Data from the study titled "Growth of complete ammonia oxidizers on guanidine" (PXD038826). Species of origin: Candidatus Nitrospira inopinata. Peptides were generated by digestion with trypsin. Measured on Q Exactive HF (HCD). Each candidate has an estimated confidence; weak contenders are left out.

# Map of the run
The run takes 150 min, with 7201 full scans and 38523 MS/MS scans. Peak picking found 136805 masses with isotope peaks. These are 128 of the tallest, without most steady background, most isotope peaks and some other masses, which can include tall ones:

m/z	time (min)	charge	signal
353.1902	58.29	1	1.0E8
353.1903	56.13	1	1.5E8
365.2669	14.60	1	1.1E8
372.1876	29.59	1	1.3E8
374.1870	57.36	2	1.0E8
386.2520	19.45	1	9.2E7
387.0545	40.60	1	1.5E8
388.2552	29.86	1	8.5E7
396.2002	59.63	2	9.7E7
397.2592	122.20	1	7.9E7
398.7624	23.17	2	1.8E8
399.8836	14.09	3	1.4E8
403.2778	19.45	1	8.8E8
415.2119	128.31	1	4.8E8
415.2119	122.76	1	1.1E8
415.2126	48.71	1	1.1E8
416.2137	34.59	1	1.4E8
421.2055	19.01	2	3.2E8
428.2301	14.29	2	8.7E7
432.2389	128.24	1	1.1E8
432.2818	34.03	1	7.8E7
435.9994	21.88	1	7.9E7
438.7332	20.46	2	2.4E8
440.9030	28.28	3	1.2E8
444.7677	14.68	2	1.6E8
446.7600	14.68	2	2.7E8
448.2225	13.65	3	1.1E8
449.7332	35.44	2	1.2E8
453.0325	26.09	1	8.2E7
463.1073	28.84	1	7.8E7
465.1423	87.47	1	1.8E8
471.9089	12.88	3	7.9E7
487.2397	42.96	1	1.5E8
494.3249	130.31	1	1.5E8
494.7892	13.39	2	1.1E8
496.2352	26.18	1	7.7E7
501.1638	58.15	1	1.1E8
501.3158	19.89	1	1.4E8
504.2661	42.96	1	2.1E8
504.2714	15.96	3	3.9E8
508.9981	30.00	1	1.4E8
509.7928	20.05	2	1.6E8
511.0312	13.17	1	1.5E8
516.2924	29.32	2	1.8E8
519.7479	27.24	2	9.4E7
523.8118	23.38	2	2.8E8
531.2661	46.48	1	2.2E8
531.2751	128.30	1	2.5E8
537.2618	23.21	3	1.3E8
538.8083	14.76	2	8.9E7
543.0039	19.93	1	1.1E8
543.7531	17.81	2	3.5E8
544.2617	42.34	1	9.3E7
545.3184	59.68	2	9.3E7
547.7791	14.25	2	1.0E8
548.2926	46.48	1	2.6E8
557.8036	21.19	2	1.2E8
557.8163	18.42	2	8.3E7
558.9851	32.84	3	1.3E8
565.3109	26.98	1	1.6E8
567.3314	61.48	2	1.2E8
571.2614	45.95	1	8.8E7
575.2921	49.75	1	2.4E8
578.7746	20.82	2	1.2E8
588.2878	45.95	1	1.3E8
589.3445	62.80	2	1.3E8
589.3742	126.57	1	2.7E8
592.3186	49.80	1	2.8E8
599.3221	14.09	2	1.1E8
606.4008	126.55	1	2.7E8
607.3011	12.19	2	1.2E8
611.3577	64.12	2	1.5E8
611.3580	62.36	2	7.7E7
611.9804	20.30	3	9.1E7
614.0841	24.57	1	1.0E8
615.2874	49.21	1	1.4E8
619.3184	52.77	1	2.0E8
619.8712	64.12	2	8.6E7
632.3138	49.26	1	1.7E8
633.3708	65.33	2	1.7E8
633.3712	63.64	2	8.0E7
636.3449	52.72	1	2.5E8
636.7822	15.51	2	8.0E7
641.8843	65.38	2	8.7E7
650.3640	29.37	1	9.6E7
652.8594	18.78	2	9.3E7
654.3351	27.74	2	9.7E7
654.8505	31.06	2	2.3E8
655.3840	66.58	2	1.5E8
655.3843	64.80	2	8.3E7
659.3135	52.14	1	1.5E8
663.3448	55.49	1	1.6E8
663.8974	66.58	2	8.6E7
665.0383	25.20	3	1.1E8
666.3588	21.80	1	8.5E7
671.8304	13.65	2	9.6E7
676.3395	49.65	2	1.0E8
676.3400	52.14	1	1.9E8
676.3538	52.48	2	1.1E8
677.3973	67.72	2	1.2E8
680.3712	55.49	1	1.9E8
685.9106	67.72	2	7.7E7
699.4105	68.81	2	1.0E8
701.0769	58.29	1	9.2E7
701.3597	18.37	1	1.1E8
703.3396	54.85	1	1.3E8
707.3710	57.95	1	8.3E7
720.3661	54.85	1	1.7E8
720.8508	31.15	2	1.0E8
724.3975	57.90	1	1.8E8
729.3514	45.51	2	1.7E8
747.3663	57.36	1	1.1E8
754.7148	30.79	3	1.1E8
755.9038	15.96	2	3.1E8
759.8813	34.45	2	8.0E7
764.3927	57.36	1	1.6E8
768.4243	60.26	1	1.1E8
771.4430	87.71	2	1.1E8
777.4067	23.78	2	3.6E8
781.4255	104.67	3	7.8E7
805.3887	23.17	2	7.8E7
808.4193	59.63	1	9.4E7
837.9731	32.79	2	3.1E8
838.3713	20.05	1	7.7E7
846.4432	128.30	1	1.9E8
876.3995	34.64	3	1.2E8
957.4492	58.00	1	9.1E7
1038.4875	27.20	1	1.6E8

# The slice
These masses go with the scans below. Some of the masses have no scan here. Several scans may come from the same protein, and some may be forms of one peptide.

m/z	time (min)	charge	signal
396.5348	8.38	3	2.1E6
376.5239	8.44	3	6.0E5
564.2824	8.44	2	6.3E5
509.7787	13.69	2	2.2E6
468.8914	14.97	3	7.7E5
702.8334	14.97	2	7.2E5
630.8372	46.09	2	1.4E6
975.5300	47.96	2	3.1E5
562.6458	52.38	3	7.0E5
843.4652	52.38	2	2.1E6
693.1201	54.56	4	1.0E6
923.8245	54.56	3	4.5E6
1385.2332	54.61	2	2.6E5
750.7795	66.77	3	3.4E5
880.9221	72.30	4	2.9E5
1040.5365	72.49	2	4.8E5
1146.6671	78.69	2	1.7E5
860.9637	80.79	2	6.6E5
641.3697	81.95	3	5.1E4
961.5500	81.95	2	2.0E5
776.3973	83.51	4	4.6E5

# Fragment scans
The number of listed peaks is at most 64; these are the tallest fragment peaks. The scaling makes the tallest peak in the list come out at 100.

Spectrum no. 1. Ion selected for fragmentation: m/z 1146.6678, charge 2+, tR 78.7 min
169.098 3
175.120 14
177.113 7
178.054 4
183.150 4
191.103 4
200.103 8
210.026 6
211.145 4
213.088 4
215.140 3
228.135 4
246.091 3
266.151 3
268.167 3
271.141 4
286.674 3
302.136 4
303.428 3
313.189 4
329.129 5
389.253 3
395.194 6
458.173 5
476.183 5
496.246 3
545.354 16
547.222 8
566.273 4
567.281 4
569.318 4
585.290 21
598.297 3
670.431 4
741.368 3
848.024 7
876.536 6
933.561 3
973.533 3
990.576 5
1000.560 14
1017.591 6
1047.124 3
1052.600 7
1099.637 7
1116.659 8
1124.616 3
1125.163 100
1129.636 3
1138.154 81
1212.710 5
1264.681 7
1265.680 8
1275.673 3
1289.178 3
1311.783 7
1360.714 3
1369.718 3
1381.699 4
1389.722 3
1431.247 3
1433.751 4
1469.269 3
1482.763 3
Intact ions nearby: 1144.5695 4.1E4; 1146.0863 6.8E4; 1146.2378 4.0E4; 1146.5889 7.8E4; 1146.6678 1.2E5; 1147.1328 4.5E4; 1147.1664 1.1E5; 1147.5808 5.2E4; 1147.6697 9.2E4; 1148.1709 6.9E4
Best match: [+43.0058]-GVIGGNGPGLVVIVPFIDRLTR, low
Ion assignments: y1 (175.120), b2 (200.103), int. IGG (228.135), int. PGL (268.167), b3 (313.189), y3 (389.253), y4 (545.354), b7 (598.297), y15^2 (848.024), y16^2 (876.536), y17^2 (933.561), y19^2 (990.576), y8-NH3 (1000.560), y8 (1017.591), y20^2 (1047.124), y9-NH3 (1099.637), y9 (1116.659), p-NH3^2 (1138.154), y10-NH3 (1212.710), y11-NH3 (1311.783)

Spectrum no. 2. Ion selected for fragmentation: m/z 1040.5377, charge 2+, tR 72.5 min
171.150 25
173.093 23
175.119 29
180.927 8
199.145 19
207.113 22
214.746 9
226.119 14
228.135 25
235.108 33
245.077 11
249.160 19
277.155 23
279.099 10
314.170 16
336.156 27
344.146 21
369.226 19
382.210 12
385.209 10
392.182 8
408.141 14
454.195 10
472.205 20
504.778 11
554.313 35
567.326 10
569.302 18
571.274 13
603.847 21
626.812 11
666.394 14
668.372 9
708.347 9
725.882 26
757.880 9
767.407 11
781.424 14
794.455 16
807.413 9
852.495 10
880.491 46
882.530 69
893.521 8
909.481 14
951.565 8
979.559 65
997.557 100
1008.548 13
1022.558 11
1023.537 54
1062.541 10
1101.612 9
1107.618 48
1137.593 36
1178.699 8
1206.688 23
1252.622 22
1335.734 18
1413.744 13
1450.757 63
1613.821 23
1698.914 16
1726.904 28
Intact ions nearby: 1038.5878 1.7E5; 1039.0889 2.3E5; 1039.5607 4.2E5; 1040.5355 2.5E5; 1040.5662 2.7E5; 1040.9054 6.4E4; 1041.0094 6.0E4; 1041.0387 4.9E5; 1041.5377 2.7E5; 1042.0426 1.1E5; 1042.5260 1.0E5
Best match: VVDPERAIVQVEDYLYAT, very high
Ion assignments: a2 (171.150), y2-H2O (173.093), b2 (199.145), b3 (314.170), y3-H2O (336.156), int. VED (344.146), int. DYL (392.182), int. EDY (408.141), int. QVED (472.205), b10^2 (554.313), int. PERAI (567.326), b11^2 (603.847), int. PERAIV (666.394), b12^2 (668.372), b13^2 (725.882), b7 (767.407), b14^2 (807.413), a8 (852.495), b8 (880.491), a9 (951.565), b9 (979.559), b10 (1107.618), a11 (1178.699), b11 (1206.688), b12 (1335.734), b13 (1450.757), b14 (1613.821), a15 (1698.914), b15 (1726.904)

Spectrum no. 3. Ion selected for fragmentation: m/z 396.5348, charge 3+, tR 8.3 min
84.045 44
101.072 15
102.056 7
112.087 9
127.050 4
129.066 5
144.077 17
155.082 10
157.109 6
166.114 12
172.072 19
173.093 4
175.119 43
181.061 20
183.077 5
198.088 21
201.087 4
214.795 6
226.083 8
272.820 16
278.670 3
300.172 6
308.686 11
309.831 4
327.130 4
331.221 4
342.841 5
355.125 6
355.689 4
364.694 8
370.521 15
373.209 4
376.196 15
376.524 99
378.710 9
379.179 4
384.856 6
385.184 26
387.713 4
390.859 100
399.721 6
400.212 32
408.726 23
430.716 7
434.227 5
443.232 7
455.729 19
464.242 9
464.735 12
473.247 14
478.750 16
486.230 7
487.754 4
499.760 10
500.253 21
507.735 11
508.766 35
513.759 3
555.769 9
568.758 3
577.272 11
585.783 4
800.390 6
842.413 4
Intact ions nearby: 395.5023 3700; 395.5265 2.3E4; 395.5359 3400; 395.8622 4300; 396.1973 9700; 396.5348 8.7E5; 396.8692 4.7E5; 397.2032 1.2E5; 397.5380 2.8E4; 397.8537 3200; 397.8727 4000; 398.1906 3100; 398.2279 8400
Best match: [+43.0058]-QAEAERERR, moderate
Ion assignments: imm(E-H2O) (84.045), imm(Q) (101.072), imm(E) (102.056), imm(R-NH3) (112.087), a1 (144.077), y1-H2O (157.109), y2^2 (166.114), b1 (172.072), int. AE-CO (173.093), y1 (175.119), int. AE-H2O (183.077), int. AE (201.087), b2-NH3 (226.083), y6^3 (272.820), y4-NH3^2 (300.172), y4^2 (308.686), y2 (331.221), b3-NH3 (355.125), y5-NH3^2 (364.694), y5^2 (373.209), p-NH3^3 (390.859), y6-H2O^2 (399.721), y6-NH3^2 (400.212), y6^2 (408.726), y3-NH3 (443.232), y7-H2O^2 (464.242), y7-NH3^2 (464.735), y7^2 (473.247), int. EAER (486.230), y8-H2O^2 (499.760), y8-NH3^2 (500.253), y8^2 (508.766)

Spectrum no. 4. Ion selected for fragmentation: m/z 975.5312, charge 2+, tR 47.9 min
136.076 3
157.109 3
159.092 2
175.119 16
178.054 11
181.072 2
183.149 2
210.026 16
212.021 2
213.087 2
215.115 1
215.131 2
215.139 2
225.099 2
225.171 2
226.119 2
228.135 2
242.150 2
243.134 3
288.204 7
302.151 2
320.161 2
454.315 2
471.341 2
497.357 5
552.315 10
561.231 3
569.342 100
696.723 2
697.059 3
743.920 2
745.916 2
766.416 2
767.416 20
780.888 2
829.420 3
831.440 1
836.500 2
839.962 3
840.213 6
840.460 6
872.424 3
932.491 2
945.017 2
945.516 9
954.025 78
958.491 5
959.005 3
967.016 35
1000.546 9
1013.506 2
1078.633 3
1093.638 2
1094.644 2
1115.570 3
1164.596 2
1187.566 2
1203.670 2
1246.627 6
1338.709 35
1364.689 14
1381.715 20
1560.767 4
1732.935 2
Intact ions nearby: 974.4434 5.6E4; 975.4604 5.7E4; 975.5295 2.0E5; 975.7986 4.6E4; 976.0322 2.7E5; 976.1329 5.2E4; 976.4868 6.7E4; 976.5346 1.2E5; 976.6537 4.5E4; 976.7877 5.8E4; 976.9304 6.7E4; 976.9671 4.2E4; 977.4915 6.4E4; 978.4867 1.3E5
Best match: RLAIDPAVLEAK[+43.0058]YYER, low
Ion assignments: imm(Y) (136.076), y1-H2O (157.109), y1 (175.119), int. DP (213.087), int. LE-CO (215.139), int. LE (243.134), b4 (454.315), b5-NH3 (552.315), b5 (569.342), b8 (836.500), y6 (872.424), p-NH3^2 (967.016), b10 (1078.633), y11-NH3 (1364.689), y11 (1381.715)

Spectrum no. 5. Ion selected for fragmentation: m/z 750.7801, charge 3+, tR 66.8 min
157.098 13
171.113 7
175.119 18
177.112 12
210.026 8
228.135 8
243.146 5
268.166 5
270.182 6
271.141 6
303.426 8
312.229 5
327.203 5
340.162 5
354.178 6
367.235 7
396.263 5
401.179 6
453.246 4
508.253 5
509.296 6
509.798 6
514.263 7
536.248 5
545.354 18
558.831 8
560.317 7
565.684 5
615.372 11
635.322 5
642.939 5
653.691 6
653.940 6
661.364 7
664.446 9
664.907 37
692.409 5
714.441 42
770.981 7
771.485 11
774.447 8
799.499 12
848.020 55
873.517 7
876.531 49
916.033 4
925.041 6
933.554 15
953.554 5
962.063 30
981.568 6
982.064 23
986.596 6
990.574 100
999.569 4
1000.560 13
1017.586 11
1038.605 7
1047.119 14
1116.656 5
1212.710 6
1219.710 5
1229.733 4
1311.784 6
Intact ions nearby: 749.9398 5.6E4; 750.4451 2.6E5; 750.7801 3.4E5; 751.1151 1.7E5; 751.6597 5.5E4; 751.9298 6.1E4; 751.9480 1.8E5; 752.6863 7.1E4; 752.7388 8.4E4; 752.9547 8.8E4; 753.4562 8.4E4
Best match: GVIGGNGPGLVVIVPFIDRLTR isolated at M+1, very high
Ion assignments: b2 (157.098), int. IG (171.113), y1 (175.119), int. IGG (228.135), int. PGL (268.166), b3 (270.182), int. LVV (312.229), b4 (327.203), int. PGLV (367.235), y8^2 (509.296), y8^2 iso1 (509.798), y4 (545.354), y9^2 (558.831), y10^2 (615.372), b8-NH3 (635.322), y11^2 (664.907), y12^2 (714.441), y13^2 (770.981), y13^2 iso1 (771.485), y14^2 (799.499), y15^2 (848.020), y16^2 (876.531), y17-NH3^2 (925.041), y17^2 (933.554), y18-NH3^2 (953.554), y18^2 (962.063), y19-H2O^2 (981.568), y19-NH3^2 (982.064), y19^2 (990.574), y8-H2O (999.569), y8-NH3 (1000.560), y8 (1017.586), y20-NH3^2 (1038.605), y20^2 (1047.119), y9 (1116.656), y10-NH3 (1212.710), y10 (1229.733), b15-H2O (1311.784)

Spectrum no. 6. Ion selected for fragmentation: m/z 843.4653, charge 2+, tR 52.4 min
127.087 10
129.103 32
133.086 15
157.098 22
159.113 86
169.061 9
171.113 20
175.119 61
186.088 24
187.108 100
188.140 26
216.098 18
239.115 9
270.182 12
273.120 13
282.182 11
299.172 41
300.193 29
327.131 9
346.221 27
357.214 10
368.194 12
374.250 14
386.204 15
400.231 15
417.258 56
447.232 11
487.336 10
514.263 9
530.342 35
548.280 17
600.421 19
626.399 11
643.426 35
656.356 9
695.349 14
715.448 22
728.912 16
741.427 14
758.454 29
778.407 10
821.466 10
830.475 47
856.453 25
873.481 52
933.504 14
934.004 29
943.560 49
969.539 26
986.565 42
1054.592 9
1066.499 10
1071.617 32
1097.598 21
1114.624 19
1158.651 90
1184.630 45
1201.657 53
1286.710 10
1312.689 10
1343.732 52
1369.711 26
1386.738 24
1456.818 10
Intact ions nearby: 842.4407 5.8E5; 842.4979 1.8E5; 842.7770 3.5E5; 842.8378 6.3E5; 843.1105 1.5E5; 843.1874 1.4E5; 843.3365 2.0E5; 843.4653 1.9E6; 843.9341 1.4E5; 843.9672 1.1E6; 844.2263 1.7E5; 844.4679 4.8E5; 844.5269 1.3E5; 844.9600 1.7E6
Best match: SVLGQSQLDDLLAK[+43.0058]R, high
Ion assignments: a2 (159.113), int. LG (171.113), y1 (175.119), int. GQ (186.088), b2 (187.108), int. QS (216.098), int. VLG (270.182), int. GQS (273.120), b3-H2O (282.182), int. LGQ (299.172), b3 (300.193), y2 (346.221), b4 (357.214), int. LGQS (386.204), y3-NH3 (400.231), y3 (417.258), y4 (530.342), y5-NH3 (626.399), y5 (643.426), y11-H2O^2 (656.356), y6-NH3 (741.427), y6 (758.454), y7-NH3 (856.453), y7 (873.481), y8-NH3 (969.539), y8 (986.565), y9-NH3 (1097.598), y9 (1114.624), y10-NH3 (1184.630), y10 (1201.657), y11-NH3 (1312.689), y12-NH3 (1369.711), y12 (1386.738)

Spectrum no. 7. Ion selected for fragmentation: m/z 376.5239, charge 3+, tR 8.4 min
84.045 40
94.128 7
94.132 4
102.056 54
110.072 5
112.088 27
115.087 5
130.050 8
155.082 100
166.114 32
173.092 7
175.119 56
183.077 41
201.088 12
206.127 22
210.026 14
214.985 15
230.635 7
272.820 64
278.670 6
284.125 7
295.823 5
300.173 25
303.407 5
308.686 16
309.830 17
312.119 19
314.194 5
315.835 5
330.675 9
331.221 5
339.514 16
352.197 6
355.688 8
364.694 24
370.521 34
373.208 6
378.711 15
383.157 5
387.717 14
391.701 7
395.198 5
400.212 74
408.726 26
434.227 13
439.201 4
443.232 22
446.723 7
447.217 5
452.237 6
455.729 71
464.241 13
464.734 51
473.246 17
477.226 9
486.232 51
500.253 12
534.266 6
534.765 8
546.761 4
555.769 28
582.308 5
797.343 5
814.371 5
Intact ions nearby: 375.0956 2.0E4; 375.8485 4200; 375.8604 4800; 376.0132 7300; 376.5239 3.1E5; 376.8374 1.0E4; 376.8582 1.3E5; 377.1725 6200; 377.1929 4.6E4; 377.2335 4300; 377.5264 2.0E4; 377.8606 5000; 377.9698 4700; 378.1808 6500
Best match: [-17.0265]-QAEAERERR, very high
Ion assignments: a1 (84.045), imm(E) (102.056), imm(R-NH3) (112.088), a2 (155.082), y2^2 (166.114), int. AE-CO (173.092), y1 (175.119), b2 (183.077), int. AE (201.088), y3^2 (230.635), y6^3 (272.820), a3 (284.125), y4-NH3^2 (300.173), y4^2 (308.686), b3 (312.119), y2-NH3 (314.194), y7^3 (315.835), y2 (331.221), y8^3 (339.514), y5-NH3^2 (364.694), p-H2O^3 (370.521), y5^2 (373.208), b4 (383.157), y6-NH3^2 (400.212), y6^2 (408.726), y7-H2O^2 (464.241), y7-NH3^2 (464.734), y7^2 (473.246), b8^2 (477.226), int. EAER (486.232), y8-NH3^2 (500.253), b7 (797.343)

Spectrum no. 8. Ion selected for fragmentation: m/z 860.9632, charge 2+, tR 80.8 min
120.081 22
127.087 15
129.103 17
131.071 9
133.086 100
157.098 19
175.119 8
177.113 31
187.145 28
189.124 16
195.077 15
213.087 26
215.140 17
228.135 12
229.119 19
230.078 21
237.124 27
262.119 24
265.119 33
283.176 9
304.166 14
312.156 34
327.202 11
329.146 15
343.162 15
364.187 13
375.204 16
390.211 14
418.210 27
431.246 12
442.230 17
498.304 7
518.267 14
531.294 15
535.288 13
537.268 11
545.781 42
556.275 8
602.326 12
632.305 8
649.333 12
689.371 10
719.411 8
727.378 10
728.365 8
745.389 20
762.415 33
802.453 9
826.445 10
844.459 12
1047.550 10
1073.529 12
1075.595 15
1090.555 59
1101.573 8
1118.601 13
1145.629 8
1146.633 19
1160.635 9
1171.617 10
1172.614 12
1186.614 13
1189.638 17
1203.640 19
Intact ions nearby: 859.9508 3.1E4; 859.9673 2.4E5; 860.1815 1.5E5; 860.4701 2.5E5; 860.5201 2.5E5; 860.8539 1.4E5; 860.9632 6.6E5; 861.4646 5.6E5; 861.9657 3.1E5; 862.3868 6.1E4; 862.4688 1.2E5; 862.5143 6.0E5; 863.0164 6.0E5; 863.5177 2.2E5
Best match: TYVK[+43.0058]NIVNDLVETIG, high
Ion assignments: y2 (189.124), a2 (237.124), b2 (265.119), int. NIV (327.202), int. VND (329.146), int. NDL (343.162), b3 (364.187), b7^2 (431.246), int. IVND (442.230), int. VK[+43.0058]NI (498.304), b4-NH3 (518.267), b4 (535.288), b9-NH3^2 (537.268), b9^2 (545.781), b10^2 (602.326), b5-NH3 (632.305), b5 (649.333), b6-NH3 (745.389), b6 (762.415), b7-NH3 (844.459), b9-NH3 (1073.529), b9 (1090.555), b10 (1203.640)

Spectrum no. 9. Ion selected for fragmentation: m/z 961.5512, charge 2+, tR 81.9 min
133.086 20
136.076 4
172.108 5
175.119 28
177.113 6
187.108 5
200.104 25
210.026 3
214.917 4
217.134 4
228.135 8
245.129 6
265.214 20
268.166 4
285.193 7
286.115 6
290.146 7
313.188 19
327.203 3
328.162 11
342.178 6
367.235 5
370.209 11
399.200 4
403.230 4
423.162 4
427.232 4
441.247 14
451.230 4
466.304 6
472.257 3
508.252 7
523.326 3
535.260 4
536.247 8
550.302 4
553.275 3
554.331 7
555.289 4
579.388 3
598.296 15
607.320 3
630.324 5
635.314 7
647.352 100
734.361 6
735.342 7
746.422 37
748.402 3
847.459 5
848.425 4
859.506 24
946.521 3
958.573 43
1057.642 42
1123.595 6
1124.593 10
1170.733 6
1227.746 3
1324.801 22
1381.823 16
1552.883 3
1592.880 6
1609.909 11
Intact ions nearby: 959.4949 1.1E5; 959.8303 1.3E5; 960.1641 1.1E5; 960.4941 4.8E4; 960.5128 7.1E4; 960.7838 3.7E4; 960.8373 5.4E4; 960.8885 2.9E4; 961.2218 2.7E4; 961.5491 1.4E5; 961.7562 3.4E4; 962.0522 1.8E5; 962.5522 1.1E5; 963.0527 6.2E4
Best match: [+43.0058]-GVIGGNGPGLVVIVPFIDR, high
Ion assignments: a2 (172.108), y1 (175.119), b2 (200.104), int. PF-CO (217.134), int. IGG (228.135), int. PF (245.129), int. PGL (268.166), a3 (285.193), int. GGNG (286.115), y2 (290.146), b3 (313.188), int. VIGG (327.203), int. IGGN (342.178), int. PGLV (367.235), b4 (370.209), y3 (403.230), b5 (427.232), int. PGLVV (466.304), y4 (550.302), int. PGLVVI (579.388), b7 (598.296), y5-NH3 (630.324), y5 (647.352), b9-H2O (734.361), b9-NH3 (735.342), y6 (746.422), b10-NH3 (848.425), y7 (859.506), b11-H2O (946.521), y8 (958.573), y9 (1057.642), y10 (1170.733), y11 (1227.746), y12 (1324.801), y13 (1381.823), y15 (1552.883), y16-NH3 (1592.880), y16 (1609.909)

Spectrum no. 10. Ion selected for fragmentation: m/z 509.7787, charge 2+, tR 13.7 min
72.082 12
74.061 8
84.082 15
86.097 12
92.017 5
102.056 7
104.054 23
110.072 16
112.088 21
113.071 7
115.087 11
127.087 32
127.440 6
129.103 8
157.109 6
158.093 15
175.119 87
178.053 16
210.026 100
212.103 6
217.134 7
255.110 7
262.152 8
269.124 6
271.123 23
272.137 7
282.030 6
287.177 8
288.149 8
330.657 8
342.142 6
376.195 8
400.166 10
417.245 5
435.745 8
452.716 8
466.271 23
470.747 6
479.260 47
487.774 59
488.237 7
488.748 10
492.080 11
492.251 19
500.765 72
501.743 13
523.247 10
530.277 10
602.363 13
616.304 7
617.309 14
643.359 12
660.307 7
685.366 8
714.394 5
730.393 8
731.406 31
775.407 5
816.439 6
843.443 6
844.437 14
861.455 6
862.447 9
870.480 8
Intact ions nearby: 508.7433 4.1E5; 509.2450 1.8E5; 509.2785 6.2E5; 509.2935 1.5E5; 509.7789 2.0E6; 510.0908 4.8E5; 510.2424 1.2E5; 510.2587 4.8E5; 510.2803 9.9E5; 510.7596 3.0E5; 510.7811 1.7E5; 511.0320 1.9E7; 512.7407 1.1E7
Best match: MREILSNR, very high
Ion assignments: imm(L/I) (86.097), imm(E) (102.056), imm(M) (104.054), imm(R-NH3) (112.088), y1-H2O (157.109), y1-NH3 (158.093), y1 (175.119), b2-NH3 (271.123), y2-NH3 (272.137), b2 (288.149), y3 (376.195), b3-NH3 (400.166), y7-NH3^2 (435.745), b4 (530.277), y5 (602.363), b5 (643.359), b6 (730.393), y6 (731.406), a7 (816.439), b7 (844.437), y7-NH3 (870.480)

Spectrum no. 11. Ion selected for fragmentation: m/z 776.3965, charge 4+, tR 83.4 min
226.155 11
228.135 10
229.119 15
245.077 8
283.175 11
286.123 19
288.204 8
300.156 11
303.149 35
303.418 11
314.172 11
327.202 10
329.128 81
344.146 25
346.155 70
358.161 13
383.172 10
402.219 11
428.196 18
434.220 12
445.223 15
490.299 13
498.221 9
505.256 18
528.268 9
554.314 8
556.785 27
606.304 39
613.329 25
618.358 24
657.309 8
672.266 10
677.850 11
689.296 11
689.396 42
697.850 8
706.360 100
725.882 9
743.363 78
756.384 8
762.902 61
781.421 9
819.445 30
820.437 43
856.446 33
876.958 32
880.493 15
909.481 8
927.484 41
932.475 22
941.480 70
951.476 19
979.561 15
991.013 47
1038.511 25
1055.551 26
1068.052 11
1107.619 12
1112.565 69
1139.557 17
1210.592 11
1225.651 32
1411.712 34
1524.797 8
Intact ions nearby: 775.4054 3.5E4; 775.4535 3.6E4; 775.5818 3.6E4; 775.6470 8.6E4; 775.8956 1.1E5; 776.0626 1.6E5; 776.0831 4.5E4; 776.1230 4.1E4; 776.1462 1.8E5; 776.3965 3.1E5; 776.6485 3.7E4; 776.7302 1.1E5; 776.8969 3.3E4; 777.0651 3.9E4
Best match: VVDPERAIVQVEDYLYATSMMAQTTLR isolated at M+3, very high
Ion assignments: y2 (288.204), b3 (314.172), y4 (490.299), b10^2 (554.314), y5 (618.358), y6 (689.396), b13^2 (725.882), y7 (820.437), b8 (880.493), y8 (951.476), b9 (979.561), y9 (1038.511), b10 (1107.619), y10 (1139.557), y11 (1210.592)

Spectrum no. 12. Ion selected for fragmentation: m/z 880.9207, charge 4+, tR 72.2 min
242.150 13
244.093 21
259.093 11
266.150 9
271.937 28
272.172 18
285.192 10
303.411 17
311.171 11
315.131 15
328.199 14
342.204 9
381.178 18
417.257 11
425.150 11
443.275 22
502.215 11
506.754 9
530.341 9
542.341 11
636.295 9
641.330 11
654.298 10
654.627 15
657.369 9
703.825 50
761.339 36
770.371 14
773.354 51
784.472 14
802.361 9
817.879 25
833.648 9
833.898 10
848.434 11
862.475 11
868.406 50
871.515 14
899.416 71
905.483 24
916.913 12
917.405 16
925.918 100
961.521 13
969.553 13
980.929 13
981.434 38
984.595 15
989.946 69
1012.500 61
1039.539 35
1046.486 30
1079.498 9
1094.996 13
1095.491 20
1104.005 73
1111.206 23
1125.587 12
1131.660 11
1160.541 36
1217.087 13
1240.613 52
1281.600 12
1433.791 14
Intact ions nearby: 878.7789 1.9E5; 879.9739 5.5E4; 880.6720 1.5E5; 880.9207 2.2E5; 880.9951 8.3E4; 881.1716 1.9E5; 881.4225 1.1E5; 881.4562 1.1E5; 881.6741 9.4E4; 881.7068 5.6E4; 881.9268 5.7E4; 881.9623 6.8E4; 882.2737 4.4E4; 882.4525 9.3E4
Best match: TSPPADLFEEILDLQDTLDAYRAGDHSSETGR isolated at M+1, high
Ion assignments: int. LQ (242.150), int. QD (244.093), int. EE (259.093), int. PPA (266.150), int. ILD (342.204), int. PPAD (381.178), y6 (636.295), int. PPADLF (641.330), y13^2 (703.825), y14^2 (761.339), y7 (773.354), y15^2 (817.879), y30^4 (833.648), y30^4 iso1 (833.898), y16^2 (868.406), y17-H2O^2 (916.913), y17-NH3^2 (917.405), y17^2 (925.918), y18-NH3^2 (981.434), y18^2 (989.946), y19^2 (1046.486), y20-H2O^2 (1094.996), y20-NH3^2 (1095.491), y20^2 (1104.005), y30^3 (1111.206), y21^2 (1160.541), y22^2 (1217.087), y23^2 (1281.600)

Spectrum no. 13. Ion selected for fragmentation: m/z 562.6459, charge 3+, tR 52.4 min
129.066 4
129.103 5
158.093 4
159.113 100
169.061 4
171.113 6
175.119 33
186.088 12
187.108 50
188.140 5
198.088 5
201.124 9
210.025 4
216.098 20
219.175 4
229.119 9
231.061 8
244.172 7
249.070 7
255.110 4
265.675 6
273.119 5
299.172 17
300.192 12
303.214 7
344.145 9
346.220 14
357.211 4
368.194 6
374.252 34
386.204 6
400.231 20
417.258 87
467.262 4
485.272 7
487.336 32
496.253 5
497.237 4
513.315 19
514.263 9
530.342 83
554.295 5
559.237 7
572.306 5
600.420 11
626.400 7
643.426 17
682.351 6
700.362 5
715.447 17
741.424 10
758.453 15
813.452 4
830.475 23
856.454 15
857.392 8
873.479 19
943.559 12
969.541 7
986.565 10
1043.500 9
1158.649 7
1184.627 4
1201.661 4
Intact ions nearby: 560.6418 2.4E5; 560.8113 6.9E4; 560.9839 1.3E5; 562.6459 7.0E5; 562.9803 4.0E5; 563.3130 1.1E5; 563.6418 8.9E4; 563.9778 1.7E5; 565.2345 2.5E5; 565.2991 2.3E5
Same neutral mass as scan 6, in a different charge state and at about the same time. Recurring here: that scan's y2, y3, y4, y5, y6, y7, y8 and y10.
Best match: SVLGQSQLDDLLAK[+43.0058]R, high
Ion assignments: y1-NH3 (158.093), a2 (159.113), int. LG (171.113), y1 (175.119), int. GQ (186.088), b2 (187.108), int. QS-H2O (198.088), int. LD-CO (201.124), int. QS (216.098), int. LD (229.119), int. DD (231.061), int. GQS-H2O (255.110), y4^2 (265.675), int. GQS (273.119), int. LGQ (299.172), b3 (300.192), int. LDD (344.145), y2 (346.220), b4 (357.211), int. LGQS (386.204), y3-NH3 (400.231), y3 (417.258), b5-H2O (467.262), b5 (485.272), y4-NH3 (513.315), y4 (530.342), b6-H2O (554.295), b6 (572.306), y5-NH3 (626.400), y5 (643.426), b7-H2O (682.351), b7 (700.362), y6-NH3 (741.424), y6 (758.453), b8 (813.452), y7-NH3 (856.454), y7 (873.479), y8-NH3 (969.541), y8 (986.565), b10 (1043.500), y10-NH3 (1184.627), y10 (1201.661)

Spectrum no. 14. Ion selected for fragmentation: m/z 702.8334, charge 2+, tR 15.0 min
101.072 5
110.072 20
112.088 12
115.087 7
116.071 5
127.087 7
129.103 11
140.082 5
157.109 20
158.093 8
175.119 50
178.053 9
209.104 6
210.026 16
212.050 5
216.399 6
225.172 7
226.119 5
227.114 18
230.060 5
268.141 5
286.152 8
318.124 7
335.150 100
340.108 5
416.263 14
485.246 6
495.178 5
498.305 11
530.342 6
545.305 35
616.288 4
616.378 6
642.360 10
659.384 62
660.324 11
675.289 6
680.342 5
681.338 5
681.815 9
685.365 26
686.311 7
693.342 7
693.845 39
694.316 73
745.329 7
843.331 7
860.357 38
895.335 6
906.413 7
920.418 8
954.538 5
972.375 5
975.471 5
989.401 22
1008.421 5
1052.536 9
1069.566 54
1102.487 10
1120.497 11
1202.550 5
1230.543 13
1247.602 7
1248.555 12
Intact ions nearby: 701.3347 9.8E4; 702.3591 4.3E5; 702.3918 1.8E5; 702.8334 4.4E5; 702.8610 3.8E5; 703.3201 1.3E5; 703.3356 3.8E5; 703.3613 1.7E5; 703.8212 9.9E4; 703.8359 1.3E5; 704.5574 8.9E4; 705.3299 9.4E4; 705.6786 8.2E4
Best match: RQAEMEDELQR, very high
Ion assignments: imm(Q) (101.072), imm(R-NH3) (112.088), y1-H2O (157.109), y1-NH3 (158.093), y1 (175.119), b2-NH3 (268.141), y2-NH3 (286.152), y3 (416.263), b4 (485.246), y4 (545.305), b5 (616.288), p-NH3^2 (694.316), b6 (745.329), b7-NH3 (843.331), b7 (860.357), y7 (920.418), b8-NH3 (972.375), b8 (989.401), b9 (1102.487), y9 (1120.497), a10 (1202.550), b10 (1230.543), y10 (1248.555)
Another precursor seems to contribute: RLVEVGTAQDC[+57.0215]R (2+), giving y2 (335.150), b4 (498.305), y8 (906.413), b9 (954.538), b10 (1069.566), y11 (1247.602)

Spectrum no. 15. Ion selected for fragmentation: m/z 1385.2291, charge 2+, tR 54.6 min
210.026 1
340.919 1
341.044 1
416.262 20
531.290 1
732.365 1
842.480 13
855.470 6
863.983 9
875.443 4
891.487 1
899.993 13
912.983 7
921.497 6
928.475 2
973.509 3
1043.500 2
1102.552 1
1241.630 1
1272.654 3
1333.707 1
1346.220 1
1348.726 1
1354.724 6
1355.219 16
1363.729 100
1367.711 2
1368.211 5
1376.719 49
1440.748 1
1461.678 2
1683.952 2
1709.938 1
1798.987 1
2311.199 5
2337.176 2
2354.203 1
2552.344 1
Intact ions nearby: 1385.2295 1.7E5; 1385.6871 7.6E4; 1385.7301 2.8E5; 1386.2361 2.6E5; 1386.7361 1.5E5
Best match: SVLGQSQLDDLLAK[+43.0058]REQINSDLQR, very low
Ion assignments: y3 (416.262), y4 (531.290), y6 (732.365), y14-NH3^2 (855.470), y14^2 (863.983), y15-NH3^2 (912.983), y15^2 (921.497), b9 (928.475), y8 (973.509), b10 (1043.500), y9 (1102.552), y10-NH3 (1241.630), p-NH3^2 (1376.719), y14-NH3 (1709.938), b21-NH3 (2337.176), b21 (2354.203)

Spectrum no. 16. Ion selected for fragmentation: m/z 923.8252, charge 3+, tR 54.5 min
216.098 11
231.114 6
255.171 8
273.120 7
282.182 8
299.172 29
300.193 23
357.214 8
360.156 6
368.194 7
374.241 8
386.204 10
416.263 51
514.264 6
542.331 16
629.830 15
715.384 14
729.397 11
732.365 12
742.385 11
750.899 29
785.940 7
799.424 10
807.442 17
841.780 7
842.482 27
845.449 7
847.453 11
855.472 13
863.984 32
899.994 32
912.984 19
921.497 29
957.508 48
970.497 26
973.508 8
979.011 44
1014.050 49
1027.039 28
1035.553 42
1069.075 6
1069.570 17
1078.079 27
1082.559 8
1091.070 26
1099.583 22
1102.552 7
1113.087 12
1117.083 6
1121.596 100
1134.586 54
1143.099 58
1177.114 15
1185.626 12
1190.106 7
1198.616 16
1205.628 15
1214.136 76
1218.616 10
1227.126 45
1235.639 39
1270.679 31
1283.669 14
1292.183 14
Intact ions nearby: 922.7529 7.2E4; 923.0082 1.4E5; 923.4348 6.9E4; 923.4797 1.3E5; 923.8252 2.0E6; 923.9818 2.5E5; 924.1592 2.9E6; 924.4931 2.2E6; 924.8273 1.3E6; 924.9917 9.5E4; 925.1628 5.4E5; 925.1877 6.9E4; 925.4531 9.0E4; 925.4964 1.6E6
Relative to scan 13, this peptide measures about 1083.54 Da heavier. Recurring here: scan 13's b3 and b4. Shifted by that mass, divided by the ion's charge: that scan's y4^2 to 807.442 (y13^2 here).
Best match: SVLGQSQLDDLLAK[+43.0058]REQINSDLQR, high
Ion assignments: int. QS (216.098), int. GQS (273.120), b3-H2O (282.182), int. LGQ (299.172), b3 (300.193), b4 (357.214), int. LGQS (386.204), y3 (416.263), y4-NH3 (514.264), y10^2 (629.830), y11^2 (715.384), y6 (732.365), y12-NH3^2 (742.385), y12^2 (750.899), y13^2 (807.442), y7 (845.449), y14-NH3^2 (855.472), y14^2 (863.984), y15-NH3^2 (912.984), y15^2 (921.497), y16-NH3^2 (970.497), y8 (973.508), y16^2 (979.011), y17-NH3^2 (1027.039), y17^2 (1035.553), y18-NH3^2 (1091.070), y18^2 (1099.583), y9 (1102.552), y19-NH3^2 (1134.586), y19^2 (1143.099), y20-NH3^2 (1198.616), y21-NH3^2 (1227.126), y21^2 (1235.639), y22-NH3^2 (1283.669), y22^2 (1292.183)

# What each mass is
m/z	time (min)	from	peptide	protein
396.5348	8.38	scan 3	[+43.0058]-QAEAERERR (uncertain)	Protein QmcA (A0A0S4KSJ5), if the peptide is right
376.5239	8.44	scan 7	[-17.0265]-QAEAERERR	Protein QmcA (A0A0S4KSJ5)
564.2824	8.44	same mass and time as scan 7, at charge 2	[-17.0265]-QAEAERERR	Protein QmcA (A0A0S4KSJ5)
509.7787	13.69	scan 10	MREILSNR	hscB
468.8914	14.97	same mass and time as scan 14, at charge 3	RQAEMEDELQR	hscB
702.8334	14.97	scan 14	RQAEMEDELQR	hscB
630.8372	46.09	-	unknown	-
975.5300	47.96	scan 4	RLAIDPAVLEAK[+43.0058]YYER (only a guess)	hscB, if the peptide is right
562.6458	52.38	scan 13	SVLGQSQLDDLLAK[+43.0058]R	Protein QmcA (A0A0S4KSJ5)
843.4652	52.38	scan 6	SVLGQSQLDDLLAK[+43.0058]R	Protein QmcA (A0A0S4KSJ5)
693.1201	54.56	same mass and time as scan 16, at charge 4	SVLGQSQLDDLLAK[+43.0058]REQINSDLQR	Protein QmcA (A0A0S4KSJ5)
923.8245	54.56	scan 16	SVLGQSQLDDLLAK[+43.0058]REQINSDLQR	Protein QmcA (A0A0S4KSJ5)
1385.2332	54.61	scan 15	SVLGQSQLDDLLAK[+43.0058]REQINSDLQR (only a guess)	Protein QmcA (A0A0S4KSJ5), if the peptide is right
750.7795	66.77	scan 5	GVIGGNGPGLVVIVPFIDRLTR isolated at M+1	Protein QmcA (A0A0S4KSJ5)
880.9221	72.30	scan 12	TSPPADLFEEILDLQDTLDAYRAGDHSSETGR isolated at M+1	hscB
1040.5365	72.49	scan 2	VVDPERAIVQVEDYLYAT	Protein QmcA (A0A0S4KSJ5)
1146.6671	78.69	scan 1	[+43.0058]-GVIGGNGPGLVVIVPFIDRLTR (only a guess)	Protein QmcA (A0A0S4KSJ5), if the peptide is right
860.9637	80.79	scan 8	TYVK[+43.0058]NIVNDLVETIG	hscB
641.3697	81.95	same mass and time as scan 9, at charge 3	[+43.0058]-GVIGGNGPGLVVIVPFIDR	Protein QmcA (A0A0S4KSJ5)
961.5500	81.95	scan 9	[+43.0058]-GVIGGNGPGLVVIVPFIDR	Protein QmcA (A0A0S4KSJ5)
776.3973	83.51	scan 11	VVDPERAIVQVEDYLYATSMMAQTTLR isolated at M+3	Protein QmcA (A0A0S4KSJ5)

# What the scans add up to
- Scans 2, 5, 6, 7, 9, 11, 13 and 16: 7 peptides of Protein QmcA (NITINOP_1306, A0A0S4KSJ5, Candidatus Nitrospira). These scans cover residues 42-63, 96-146 and 180-188 of its 259 residues. Scans 1, 3 and 15 may belong here too.
- Scans 8, 10, 12 and 14: 4 peptides of Co-chaperone protein HscB (Hsc20) (hscB, A0A0S4KM00, Candidatus Nitrospira). These scans cover residues 129-160, 176-186 and 215-237 of its 237 residues. Scan 4 may belong here too.